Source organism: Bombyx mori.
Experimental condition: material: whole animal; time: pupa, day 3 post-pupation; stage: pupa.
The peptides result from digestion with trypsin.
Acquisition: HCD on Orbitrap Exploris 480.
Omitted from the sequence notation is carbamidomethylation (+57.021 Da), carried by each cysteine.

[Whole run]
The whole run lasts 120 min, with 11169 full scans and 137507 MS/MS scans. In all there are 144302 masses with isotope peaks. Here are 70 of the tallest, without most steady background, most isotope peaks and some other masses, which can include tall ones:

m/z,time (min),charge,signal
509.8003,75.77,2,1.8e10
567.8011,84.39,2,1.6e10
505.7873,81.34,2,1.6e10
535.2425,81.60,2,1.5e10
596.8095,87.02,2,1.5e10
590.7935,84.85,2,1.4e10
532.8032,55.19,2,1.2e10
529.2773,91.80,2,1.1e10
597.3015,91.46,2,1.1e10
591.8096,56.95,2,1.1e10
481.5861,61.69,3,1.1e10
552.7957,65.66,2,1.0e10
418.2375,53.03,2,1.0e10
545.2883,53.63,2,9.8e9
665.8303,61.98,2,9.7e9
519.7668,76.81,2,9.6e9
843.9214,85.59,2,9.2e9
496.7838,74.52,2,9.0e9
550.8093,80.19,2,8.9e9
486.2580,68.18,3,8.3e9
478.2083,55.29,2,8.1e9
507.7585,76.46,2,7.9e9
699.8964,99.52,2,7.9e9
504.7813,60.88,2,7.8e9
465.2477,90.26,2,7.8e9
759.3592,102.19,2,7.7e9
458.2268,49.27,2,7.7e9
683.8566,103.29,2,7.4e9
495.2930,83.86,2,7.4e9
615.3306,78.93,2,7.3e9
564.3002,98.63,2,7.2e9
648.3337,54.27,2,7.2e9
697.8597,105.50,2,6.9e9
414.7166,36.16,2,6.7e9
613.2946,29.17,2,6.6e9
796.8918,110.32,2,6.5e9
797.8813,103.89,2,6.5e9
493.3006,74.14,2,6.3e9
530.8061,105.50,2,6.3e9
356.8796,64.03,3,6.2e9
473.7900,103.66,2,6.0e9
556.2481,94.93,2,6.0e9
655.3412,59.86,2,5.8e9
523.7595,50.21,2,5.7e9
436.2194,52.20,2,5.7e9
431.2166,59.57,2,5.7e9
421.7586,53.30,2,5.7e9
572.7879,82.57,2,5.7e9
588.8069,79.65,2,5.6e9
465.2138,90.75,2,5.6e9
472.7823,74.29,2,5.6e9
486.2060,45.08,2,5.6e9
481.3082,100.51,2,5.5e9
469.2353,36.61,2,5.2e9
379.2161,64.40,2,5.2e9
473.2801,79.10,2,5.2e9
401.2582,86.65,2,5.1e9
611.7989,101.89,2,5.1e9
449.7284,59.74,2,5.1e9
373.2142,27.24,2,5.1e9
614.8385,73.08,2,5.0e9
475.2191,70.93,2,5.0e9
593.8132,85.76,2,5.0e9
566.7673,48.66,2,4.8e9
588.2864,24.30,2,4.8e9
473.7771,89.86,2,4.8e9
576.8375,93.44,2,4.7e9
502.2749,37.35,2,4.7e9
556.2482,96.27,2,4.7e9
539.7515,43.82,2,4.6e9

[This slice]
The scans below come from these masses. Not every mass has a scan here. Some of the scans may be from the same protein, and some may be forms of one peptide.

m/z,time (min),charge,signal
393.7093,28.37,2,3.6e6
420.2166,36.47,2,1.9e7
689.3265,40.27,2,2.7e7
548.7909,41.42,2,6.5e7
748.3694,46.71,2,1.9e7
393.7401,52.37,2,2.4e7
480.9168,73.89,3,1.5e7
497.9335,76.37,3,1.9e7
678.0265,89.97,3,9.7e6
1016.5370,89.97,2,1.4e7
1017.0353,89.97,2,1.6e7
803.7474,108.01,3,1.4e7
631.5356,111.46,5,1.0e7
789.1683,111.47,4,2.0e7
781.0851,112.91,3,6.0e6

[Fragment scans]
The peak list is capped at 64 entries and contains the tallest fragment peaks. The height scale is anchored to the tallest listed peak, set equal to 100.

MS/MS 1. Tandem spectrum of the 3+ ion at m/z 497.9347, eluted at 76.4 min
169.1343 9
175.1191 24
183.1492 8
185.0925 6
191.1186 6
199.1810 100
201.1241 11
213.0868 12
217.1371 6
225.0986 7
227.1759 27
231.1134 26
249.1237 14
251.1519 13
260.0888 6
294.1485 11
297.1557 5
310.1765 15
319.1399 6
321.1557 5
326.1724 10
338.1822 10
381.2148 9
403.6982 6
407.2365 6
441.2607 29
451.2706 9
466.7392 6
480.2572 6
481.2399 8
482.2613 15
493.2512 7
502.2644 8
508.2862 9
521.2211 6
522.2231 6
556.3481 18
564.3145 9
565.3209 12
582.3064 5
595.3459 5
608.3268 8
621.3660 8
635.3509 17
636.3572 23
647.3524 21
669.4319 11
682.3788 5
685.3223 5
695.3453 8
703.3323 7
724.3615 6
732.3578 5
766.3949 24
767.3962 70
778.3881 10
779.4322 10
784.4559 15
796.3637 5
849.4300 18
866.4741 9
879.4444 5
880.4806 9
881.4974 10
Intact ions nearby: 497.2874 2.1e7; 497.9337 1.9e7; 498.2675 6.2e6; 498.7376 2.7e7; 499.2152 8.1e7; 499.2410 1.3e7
Peaks accounted for: y2 at 310.1765, y3 at 381.2148, y4 at 482.2613, y5 at 595.3459, y6 at 682.3788, y7 at 779.4322, y9^2+ at 502.2644, y8-17 at 849.4300, b8-18 at 879.4444, a2 at 249.1237
Call: EFVLHSPSLTAYK - 99%
Source protein: Acyl-coenzyme A oxidase (101744675, A0A8R2AUI4)

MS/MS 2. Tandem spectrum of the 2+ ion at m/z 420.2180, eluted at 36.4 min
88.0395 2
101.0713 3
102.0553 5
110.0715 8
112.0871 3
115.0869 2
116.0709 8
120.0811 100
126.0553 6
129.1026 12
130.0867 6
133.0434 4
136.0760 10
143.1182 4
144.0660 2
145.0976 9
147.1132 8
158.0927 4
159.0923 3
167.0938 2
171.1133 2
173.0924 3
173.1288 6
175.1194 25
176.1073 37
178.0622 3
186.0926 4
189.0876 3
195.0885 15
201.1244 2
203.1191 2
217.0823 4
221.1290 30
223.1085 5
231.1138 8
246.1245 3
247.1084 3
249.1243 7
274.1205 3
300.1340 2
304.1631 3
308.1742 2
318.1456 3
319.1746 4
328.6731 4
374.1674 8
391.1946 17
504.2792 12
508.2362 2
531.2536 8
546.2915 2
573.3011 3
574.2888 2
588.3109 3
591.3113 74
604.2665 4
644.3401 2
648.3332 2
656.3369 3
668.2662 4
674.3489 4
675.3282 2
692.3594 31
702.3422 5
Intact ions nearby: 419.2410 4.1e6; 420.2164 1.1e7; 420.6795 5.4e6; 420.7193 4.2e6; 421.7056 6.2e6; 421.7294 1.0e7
Peaks accounted for: y1 at 175.1194, y2 at 304.1631, y3 at 391.1946, y4 at 504.2792, y5 at 591.3113, y6 at 692.3594, b2 at 249.1243, y1-17 at 158.0927, y3-17 at 374.1674, y5-18 at 573.3011, y5-17 at 574.2888, y6-18 at 674.3489, y6-17 at 675.3282, b2-18 at 231.1138, b3-18 at 318.1456, a2 at 221.1290, int SI-28 at 173.1288, int TS at 189.0876, int SI at 201.1244, int SE at 217.0823, E immonium at 102.0553, R-17 immonium at 112.0871, F immonium at 120.0811
Call: FTSISER - 99%
Source protein: Acyl-coenzyme A oxidase (101744675, A0A8R2AUI4)

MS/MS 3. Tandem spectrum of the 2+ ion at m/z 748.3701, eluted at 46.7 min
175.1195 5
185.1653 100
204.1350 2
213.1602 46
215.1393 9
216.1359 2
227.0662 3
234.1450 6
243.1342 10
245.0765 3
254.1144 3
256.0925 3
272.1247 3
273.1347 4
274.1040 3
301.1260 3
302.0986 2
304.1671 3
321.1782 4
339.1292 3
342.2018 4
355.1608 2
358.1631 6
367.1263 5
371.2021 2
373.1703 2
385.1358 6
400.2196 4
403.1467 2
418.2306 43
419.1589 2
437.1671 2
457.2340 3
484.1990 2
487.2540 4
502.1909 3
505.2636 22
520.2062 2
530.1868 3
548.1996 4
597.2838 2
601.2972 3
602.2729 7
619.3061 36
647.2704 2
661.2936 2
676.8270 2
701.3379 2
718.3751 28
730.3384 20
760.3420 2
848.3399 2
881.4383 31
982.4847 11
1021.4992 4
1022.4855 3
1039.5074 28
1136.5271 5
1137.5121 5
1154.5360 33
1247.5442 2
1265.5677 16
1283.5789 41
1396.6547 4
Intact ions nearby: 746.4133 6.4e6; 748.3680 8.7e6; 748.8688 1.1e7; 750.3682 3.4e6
Peaks accounted for: y2 at 234.1450, y3 at 321.1782, y4 at 418.2306, y5 at 505.2636, y6 at 619.3061, y7 at 718.3751, y8 at 881.4383, y9 at 982.4847, y10 at 1039.5074, y11 at 1154.5360, y12 at 1283.5789, y13 at 1396.6547, b2 at 213.1602, b3 at 342.2018, b4 at 457.2340, y2-18 at 216.1359, y4-18 at 400.2196, y5-18 at 487.2540, y6-18 at 601.2972, y10-18 at 1021.4992, y10-17 at 1022.4855, y11-18 at 1136.5271, y11-17 at 1137.5121, y12-18 at 1265.5677, b6-18 at 597.2838, a2 at 185.1653, int LE-28 at 215.1393, int ED-18 at 227.0662, int LE at 243.1342, int ED at 245.0765, int SPS-18 at 254.1144, int DGT-18 at 256.0925, int SPS at 272.1247, int DGT at 274.1040, int EDG at 302.0986, int LED at 358.1631, int EDGT at 403.1467, int DGTY at 437.1671
Call: VLEDGTYVNSPSSK - 99%
Source protein: Acyl-coenzyme A oxidase (101744675, A0A8R2AUI4)

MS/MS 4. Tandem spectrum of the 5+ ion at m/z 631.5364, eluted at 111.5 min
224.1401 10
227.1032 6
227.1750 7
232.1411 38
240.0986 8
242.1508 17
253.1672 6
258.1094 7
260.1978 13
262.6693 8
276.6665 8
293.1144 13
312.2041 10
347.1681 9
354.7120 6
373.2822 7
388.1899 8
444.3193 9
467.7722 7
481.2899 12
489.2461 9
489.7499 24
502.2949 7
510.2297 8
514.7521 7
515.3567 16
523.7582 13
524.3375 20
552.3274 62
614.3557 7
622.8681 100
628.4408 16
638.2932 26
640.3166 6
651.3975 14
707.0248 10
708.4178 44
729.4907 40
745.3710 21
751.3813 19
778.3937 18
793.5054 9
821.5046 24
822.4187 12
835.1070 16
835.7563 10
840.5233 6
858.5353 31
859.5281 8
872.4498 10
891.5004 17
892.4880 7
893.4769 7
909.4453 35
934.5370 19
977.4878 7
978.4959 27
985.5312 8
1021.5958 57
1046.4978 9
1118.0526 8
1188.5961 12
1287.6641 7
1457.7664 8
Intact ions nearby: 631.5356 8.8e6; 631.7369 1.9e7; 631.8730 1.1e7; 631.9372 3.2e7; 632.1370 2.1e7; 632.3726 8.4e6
Peaks accounted for: y2 at 232.1411, y3 at 347.1681, y4 at 510.2297, y6 at 638.2932, y7 at 751.3813, y8 at 822.4187, y9 at 909.4453, y10 at 1046.4978, y10^2+ at 523.7582, y16^2+ at 893.4769, y19^3+ at 707.0248, y20^3+ at 745.3710, y21^3+ at 778.3937, y23^3+ at 835.1070, b4 at 481.2899, b5 at 552.3274, b5^2+ at 276.6665, b6 at 651.3975, b7 at 708.4178, b7^2+ at 354.7120, b8 at 821.5046, y10-18^2+ at 514.7521, b2-17 at 253.1672, a8 at 793.5054, int IL at 227.1750, int ALG at 242.1508
Call: LRPNAVGLVDAFDIRDEILHSALGAYDGR - 99%
Source protein: Acyl-coenzyme A oxidase (101744675, A0A8R2AUI4)

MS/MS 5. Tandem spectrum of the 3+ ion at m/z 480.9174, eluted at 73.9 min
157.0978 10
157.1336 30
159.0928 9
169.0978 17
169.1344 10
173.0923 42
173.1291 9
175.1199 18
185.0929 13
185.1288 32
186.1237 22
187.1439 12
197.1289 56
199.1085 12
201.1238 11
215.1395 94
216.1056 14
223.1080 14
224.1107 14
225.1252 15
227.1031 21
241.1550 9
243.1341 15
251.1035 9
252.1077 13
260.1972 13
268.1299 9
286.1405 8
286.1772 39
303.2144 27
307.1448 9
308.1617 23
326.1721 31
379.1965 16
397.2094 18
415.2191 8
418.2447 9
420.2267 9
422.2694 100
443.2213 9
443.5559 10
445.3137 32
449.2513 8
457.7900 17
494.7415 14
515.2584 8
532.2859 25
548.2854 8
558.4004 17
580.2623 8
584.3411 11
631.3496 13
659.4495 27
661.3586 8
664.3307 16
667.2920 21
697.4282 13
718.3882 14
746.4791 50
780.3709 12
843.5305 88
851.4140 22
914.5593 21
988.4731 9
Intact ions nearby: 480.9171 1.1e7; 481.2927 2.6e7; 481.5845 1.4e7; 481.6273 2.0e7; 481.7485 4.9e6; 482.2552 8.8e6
Peaks accounted for: y2 at 260.1972, y3 at 420.2267, y4 at 580.2623, y5 at 667.2920, y6 at 780.3709, y7 at 851.4140, y8 at 988.4731, y8^2+ at 494.7415, y11^2+ at 664.3307, y11^3+ at 443.2213, b6 at 661.3586, y11^3+ iso1 at 443.5559
Call: LPELHALSCCLK - 90%
Source protein: Acyl-coenzyme A oxidase (101744675, A0A8R2AUI4)

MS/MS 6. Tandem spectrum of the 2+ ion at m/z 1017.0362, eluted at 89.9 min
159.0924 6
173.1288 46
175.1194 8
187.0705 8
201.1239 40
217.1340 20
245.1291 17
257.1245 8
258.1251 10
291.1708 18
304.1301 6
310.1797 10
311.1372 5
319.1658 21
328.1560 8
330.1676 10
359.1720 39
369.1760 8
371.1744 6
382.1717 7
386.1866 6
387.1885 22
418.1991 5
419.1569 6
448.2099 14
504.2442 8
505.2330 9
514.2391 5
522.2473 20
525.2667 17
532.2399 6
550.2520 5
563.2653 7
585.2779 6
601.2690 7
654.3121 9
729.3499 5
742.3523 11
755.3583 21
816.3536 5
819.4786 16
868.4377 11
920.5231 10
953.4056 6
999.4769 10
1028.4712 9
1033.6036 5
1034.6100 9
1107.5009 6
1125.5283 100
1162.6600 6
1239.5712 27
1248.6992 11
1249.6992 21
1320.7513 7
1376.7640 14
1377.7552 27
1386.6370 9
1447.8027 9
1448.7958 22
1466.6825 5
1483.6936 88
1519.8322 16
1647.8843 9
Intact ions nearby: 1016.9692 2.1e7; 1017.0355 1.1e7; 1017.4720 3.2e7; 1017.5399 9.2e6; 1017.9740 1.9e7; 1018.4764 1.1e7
Peaks accounted for: y1 at 175.1194, y7 at 819.4786, y8 at 920.5231, y9 at 1033.6036, y10 at 1162.6600, y11 at 1249.6992, y12 at 1320.7513, y13 at 1377.7552, y14 at 1448.7958, y15 at 1519.8322, y16 at 1647.8843, b2 at 258.1251, b3 at 386.1866, b4 at 514.2391, b5 at 585.2779, W immonium at 159.0924
Call: AWQQAAGASQ[+0.9840]LTPTVAYIR - 55%; or AWQQAAGASQLTPTVAYIR isolated at M+1 - 35%
Deamidation and a 13C precursor both add about 1 Da.
Source protein: Acyl-coenzyme A oxidase (101744675, A0A8R2AUI4)

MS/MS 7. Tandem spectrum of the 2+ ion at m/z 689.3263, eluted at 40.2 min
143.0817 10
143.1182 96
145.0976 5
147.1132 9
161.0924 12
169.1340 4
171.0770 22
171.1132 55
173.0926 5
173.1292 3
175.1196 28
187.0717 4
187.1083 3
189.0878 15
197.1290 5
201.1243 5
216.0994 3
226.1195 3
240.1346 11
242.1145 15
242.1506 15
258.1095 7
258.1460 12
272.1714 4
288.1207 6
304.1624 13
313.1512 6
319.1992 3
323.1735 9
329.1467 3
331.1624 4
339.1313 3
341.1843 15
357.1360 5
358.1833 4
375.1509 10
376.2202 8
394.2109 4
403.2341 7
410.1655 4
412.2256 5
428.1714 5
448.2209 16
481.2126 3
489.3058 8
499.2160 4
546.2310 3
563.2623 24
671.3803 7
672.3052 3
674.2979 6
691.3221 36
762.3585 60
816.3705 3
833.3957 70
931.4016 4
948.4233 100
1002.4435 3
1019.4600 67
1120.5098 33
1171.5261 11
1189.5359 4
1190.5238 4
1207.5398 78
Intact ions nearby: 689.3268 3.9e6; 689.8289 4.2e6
Peaks accounted for: y1 at 175.1196, y2 at 304.1624, y3 at 403.2341, y4 at 563.2623, y5 at 691.3221, y6 at 762.3585, y7 at 833.3957, y8 at 948.4233, y9 at 1019.4600, y10 at 1120.5098, y11 at 1207.5398, b2 at 171.1132, b3 at 258.1460, y4-17 at 546.2310, y5-17 at 674.2979, y7-17 at 816.3705, y8-17 at 931.4016, y11-18 at 1189.5359, y11-17 at 1190.5238, b3-18 at 240.1346, b4-18 at 341.1843, a2 at 143.1182, int AA at 143.0817, int TA-28 at 145.0976, int ST-28 at 161.0924, int ST-18 at 171.0770, int TA at 173.0926, int AD at 187.0717, int VS at 187.1083, int ST at 189.0878, int ADA at 258.1095, int TAD at 288.1207, int ADAA at 329.1467, int STAD at 375.1509
Call: AVSTADAAQCVER - 99%
Source protein: Acyl-coenzyme A oxidase (101744675, A0A8R2AUI4)

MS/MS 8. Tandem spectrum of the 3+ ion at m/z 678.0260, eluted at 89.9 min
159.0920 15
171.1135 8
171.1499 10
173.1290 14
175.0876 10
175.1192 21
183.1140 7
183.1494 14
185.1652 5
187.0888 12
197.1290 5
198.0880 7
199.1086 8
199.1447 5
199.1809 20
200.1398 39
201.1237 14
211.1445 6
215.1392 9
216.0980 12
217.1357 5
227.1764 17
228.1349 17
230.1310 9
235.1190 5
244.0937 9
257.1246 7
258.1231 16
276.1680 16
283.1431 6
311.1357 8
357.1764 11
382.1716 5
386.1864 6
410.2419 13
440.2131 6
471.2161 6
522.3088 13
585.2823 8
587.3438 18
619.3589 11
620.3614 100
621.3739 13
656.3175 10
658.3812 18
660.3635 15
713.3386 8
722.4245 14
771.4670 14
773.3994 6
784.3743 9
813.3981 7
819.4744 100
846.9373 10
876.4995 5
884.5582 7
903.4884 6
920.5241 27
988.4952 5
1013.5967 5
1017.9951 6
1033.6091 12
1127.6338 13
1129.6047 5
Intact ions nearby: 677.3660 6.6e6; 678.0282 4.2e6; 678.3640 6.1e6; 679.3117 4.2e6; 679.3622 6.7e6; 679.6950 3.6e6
Peaks accounted for: y1 at 175.1192, y4 at 522.3088, y5 at 621.3739, y6 at 722.4245, y7 at 819.4744, y7^2+ at 410.2419, y8 at 920.5241, y9 at 1033.6091, y12^2+ at 660.3635, b2 at 258.1231, b3 at 386.1864, b5 at 585.2823, b6 at 656.3175, b7 at 713.3386, b8 at 784.3743, y8-17 at 903.4884, a2 at 230.1310, int GAS-18 at 198.0880, int GAS at 216.0980, W immonium at 159.0920
Call: AWQQAAGASQLTPTVAYIR - 99%
Source protein: Acyl-coenzyme A oxidase (101744675, A0A8R2AUI4)
Likely co-fragmented peptide: NINELIAPELTK, 2+, precursor 677.88. Ions: b2 at 228.1349, y5 at 587.3438, y6 at 658.3812, y7 at 771.4670, y9 at 1013.5967, y10 at 1127.6338

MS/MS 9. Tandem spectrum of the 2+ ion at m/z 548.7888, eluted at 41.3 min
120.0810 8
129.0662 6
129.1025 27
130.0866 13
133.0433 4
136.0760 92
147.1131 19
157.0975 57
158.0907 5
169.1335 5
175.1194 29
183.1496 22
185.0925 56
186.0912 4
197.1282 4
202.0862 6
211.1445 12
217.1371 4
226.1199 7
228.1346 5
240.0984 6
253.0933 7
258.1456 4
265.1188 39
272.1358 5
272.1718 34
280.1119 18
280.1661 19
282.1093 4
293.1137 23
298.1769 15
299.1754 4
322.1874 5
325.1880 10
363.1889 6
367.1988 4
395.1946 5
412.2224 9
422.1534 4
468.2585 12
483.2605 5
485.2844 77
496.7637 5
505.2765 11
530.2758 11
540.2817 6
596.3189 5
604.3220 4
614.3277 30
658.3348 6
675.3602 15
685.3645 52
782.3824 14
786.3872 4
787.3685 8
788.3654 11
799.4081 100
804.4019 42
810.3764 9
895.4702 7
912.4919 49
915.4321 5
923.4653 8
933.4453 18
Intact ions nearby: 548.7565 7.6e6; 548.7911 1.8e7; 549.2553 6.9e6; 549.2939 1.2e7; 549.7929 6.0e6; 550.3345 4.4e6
Peaks accounted for: y1 at 175.1194, y4 at 485.2844, y5 at 614.3277, y6 at 685.3645, y7 at 799.4081, y8 at 912.4919, y9^2+ at 505.2765, b2 at 185.0925, b3 at 298.1769, b4 at 412.2224, b5 at 483.2605, y1-17 at 158.0907, y2-17 at 272.1358, y4-17 at 468.2585, y5-18 at 596.3189, y7-17 at 782.3824, y8-17 at 895.4702, y9-17^2+ at 496.7637, b3-18 at 280.1661, b4-17 at 395.1946, a2 at 157.0975, p-17^2+ at 540.2817, int PV-28 at 169.1335, int PL-28 at 183.1496, int PV at 197.1282, int PL at 211.1445, int LN at 228.1346, int PLN at 325.1880
Call: SPLNAEPVNR - 90%
Source protein: Acyl-coenzyme A oxidase (101744675, A0A8R2AUI4)

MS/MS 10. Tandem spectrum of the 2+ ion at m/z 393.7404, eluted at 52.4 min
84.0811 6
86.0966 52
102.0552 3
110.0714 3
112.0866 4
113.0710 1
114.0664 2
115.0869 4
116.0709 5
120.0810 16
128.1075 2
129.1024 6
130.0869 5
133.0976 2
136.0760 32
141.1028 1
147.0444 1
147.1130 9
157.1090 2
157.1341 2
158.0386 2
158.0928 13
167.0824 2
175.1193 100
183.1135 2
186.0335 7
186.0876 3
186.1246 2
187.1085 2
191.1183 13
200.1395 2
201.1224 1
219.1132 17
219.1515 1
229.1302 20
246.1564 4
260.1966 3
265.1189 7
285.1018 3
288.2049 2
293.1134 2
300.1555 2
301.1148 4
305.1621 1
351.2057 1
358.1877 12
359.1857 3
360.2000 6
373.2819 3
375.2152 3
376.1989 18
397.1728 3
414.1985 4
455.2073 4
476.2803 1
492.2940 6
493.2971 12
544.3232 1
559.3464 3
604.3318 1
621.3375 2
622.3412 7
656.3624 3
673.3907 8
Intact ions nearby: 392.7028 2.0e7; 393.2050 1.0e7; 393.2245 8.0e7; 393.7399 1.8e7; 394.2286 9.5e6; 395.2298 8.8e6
Peaks accounted for: y1 at 147.1130, y2 at 260.1966, y3 at 373.2819, y5 at 559.3464, y6 at 673.3907, b4 at 414.1985, y1-18 at 129.1024, y1-17 at 130.0869, y6-17 at 656.3624, b4-17 at 397.1728, a2 at 200.1395, K-17 immonium at 84.0811, L/I immonium at 86.0966
Call: INADLIK - 95%
Source protein: Acyl-coenzyme A oxidase (101744675, A0A8R2AUI4)

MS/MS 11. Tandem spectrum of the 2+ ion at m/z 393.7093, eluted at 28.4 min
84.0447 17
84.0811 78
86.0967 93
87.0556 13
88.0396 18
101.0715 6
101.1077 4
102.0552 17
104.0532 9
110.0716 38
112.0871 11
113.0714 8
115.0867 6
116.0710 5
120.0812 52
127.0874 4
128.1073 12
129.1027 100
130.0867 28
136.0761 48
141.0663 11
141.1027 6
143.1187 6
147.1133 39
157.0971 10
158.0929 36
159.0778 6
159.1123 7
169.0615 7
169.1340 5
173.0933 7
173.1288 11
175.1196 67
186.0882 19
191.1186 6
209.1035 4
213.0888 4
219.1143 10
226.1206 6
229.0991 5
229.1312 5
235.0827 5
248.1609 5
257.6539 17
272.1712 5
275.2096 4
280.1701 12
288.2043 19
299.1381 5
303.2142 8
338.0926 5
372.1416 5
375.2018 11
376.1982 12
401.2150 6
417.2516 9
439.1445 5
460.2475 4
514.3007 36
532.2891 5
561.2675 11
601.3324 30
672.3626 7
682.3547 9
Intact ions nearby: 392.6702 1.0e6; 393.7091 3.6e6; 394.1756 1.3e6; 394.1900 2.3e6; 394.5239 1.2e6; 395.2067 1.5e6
Peaks accounted for: y1 at 175.1196, y2 at 288.2043, y3 at 417.2516, y4 at 514.3007, y4^2+ at 257.6539, y5 at 601.3324, b2 at 186.0882, b2-17 at 169.0615, a1 at 87.0556, a2 at 158.0929, E-18 immonium at 84.0447, L/I immonium at 86.0967, E immonium at 102.0552, R-17 immonium at 112.0871
Call: NASPELR - 99%
Source protein: Acyl-coenzyme A oxidase (101744675, A0A8R2AUI4)

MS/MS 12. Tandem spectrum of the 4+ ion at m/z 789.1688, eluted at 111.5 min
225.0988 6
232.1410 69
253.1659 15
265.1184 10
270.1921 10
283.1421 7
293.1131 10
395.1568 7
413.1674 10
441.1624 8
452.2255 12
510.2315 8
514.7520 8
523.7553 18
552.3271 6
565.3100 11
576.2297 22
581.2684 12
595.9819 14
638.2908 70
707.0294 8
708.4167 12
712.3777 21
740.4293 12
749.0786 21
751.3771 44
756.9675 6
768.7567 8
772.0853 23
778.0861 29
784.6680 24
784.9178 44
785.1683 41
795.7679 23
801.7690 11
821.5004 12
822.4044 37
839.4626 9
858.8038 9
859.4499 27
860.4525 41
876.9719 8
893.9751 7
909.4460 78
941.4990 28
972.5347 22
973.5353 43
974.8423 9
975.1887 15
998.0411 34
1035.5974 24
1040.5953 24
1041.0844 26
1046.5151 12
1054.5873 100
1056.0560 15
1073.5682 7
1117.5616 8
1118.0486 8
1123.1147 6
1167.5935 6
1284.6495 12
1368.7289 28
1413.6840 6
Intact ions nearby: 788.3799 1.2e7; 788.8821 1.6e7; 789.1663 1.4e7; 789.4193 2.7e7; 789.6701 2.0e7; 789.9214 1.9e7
The same neutral mass as scan 4, at another charge and at about the same time. Recurring here: that scan's y4, y6, y7, y8, y9, y10, y10^2+ and y19^3+.
Peaks accounted for: y2 at 232.1410, y4 at 510.2315, y5 at 581.2684, y6 at 638.2908, y7 at 751.3771, y8 at 822.4044, y9 at 909.4460, y10 at 1046.5151, y10^2+ at 523.7553, y16^3+ at 595.9819, y19^3+ at 707.0294, y20^2+ at 1117.5616, b2 at 270.1921, b5 at 552.3271, b7 at 708.4167, b8 at 821.5004, b10 at 1035.5974, b13 at 1368.7289, b16^2+ at 876.9719, b17^2+ at 941.4990, b18^2+ at 998.0411, b19^2+ at 1054.5873, b20^2+ at 1123.1147, b20^3+ at 749.0786, b21^3+ at 778.0861, b22^3+ at 801.7690, b23^3+ at 839.4626, b27^3+ at 974.8423, y10-18^2+ at 514.7520, b2-17 at 253.1659, p-18^4+ at 784.6680, p-17^4+ at 784.9178, int HS at 225.0988, int PNA at 283.1421, p-17^4+ iso1 at 785.1683
Call: LRPNAVGLVDAFDIRDEILHSALGAYDGR - 99%
Source protein: Acyl-coenzyme A oxidase (101744675, A0A8R2AUI4)

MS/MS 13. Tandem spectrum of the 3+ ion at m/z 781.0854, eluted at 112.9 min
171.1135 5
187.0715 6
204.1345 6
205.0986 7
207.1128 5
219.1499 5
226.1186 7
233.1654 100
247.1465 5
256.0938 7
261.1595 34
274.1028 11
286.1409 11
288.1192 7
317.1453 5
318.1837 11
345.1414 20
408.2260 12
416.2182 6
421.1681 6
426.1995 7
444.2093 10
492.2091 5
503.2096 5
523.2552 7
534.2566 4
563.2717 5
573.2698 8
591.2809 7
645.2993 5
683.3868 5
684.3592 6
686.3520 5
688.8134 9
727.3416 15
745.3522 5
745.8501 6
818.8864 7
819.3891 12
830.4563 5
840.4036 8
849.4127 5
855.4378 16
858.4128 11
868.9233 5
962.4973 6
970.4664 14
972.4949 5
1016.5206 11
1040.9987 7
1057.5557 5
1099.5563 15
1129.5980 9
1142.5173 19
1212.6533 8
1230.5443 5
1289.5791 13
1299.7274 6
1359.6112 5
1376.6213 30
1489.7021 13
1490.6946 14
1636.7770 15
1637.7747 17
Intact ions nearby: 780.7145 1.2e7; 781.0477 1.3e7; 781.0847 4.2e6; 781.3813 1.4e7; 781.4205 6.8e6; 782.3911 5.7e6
Peaks accounted for: y2 at 204.1345, y7 at 683.3868, y8 at 830.4563, y10 at 1016.5206, y11 at 1129.5980, y13 at 1299.7274, y21^2+ at 1057.5557, b6 at 684.3592, b8 at 858.4128, b11 at 1099.5563, b12 at 1212.6533, b8-18 at 840.4036
Call: RAPPFDSSLAGLIDAFHTVAAGK - 90%
Source protein: Acyl-coenzyme A oxidase (101744675, A0A8R2AUI4)
Likely co-fragmented peptide: LFGTDAVFLSFGDDKGFDFNK, 3+, precursor 780.71. Ions: b2 at 261.1595, b3 at 318.1837, y3 at 408.2260, y4 at 523.2552, b5 at 534.2566, y6 at 727.3416, y7 at 855.4378, y8 at 970.4664, y10 at 1142.5173, y11 at 1289.5791, y12 at 1376.6213, y13 at 1489.7021, y14 at 1636.7770

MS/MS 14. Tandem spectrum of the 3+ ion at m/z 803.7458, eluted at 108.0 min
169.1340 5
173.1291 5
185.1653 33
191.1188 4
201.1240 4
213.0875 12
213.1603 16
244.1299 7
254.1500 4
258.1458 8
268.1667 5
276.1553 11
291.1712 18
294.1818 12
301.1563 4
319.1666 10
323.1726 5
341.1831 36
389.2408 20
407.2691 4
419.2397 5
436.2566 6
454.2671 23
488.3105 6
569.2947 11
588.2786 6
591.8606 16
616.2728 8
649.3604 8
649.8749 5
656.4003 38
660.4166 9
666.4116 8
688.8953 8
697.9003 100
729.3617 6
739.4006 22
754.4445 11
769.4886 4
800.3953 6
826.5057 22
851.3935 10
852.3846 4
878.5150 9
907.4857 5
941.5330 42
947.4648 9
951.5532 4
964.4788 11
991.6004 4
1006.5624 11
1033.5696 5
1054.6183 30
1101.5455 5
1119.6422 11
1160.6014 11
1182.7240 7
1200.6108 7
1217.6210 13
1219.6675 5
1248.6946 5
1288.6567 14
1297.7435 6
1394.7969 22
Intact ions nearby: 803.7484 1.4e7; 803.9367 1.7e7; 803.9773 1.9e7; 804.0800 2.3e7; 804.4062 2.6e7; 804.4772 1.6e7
Peaks accounted for: y21-18^2+ at 1160.6014, a2 at 191.1188
Call: AFNVDIIGTYAQTELGHGTFVR - 60%
Source protein: Acyl-coenzyme A oxidase (101744675, A0A8R2AUI4), if the peptide is right
Likely co-fragmented peptide: SLYDHIAFPGVIFK, 2+, precursor 803.94. Ions: b2 at 201.1240, y2 at 294.1818, b5 at 616.2728, b6 at 729.3617, b7 at 800.3953, y8 at 878.5150, b8 at 947.4648, y9 at 991.6004, b11 at 1200.6108

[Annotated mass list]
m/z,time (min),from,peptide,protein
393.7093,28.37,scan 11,NASPELR,Acyl-coenzyme A oxidase (A0A8R2AUI4)
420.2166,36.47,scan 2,FTSISER,Acyl-coenzyme A oxidase (A0A8R2AUI4)
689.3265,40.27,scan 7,AVSTADAAQCVER,Acyl-coenzyme A oxidase (A0A8R2AUI4)
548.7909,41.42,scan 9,SPLNAEPVNR,Acyl-coenzyme A oxidase (A0A8R2AUI4)
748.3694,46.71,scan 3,VLEDGTYVNSPSSK,Acyl-coenzyme A oxidase (A0A8R2AUI4)
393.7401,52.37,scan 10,INADLIK,Acyl-coenzyme A oxidase (A0A8R2AUI4)
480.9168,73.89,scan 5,LPELHALSCCLK,Acyl-coenzyme A oxidase (A0A8R2AUI4)
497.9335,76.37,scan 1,EFVLHSPSLTAYK,Acyl-coenzyme A oxidase (A0A8R2AUI4)
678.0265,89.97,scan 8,AWQQAAGASQLTPTVAYIR,Acyl-coenzyme A oxidase (A0A8R2AUI4)
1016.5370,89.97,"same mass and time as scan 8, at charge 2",AWQQAAGASQLTPTVAYIR,Acyl-coenzyme A oxidase (A0A8R2AUI4)
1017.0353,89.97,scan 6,AWQQAAGASQ[+0.9840]LTPTVAYIR (uncertain),Acyl-coenzyme A oxidase (A0A8R2AUI4)
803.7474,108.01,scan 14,AFNVDIIGTYAQTELGHGTFVR (uncertain),"Acyl-coenzyme A oxidase (A0A8R2AUI4), if the peptide is right"
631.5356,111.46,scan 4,LRPNAVGLVDAFDIRDEILHSALGAYDGR,Acyl-coenzyme A oxidase (A0A8R2AUI4)
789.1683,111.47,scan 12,LRPNAVGLVDAFDIRDEILHSALGAYDGR,Acyl-coenzyme A oxidase (A0A8R2AUI4)
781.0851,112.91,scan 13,RAPPFDSSLAGLIDAFHTVAAGK,Acyl-coenzyme A oxidase (A0A8R2AUI4)

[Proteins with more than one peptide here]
- Scans 1, 2, 3, 4, 5, 6, 7, 8, 9, 10, 11, 12 and 13: 11 peptides of Acyl-coenzyme A oxidase (101744675, A0A8R2AUI4). These scans cover residues 6-12, 175-187, 272-285, 380-404, 451-469, 476-498, 553-559, 584-590, 606-634 and 646-655 of its 669 residues. Scan 14 may belong here too.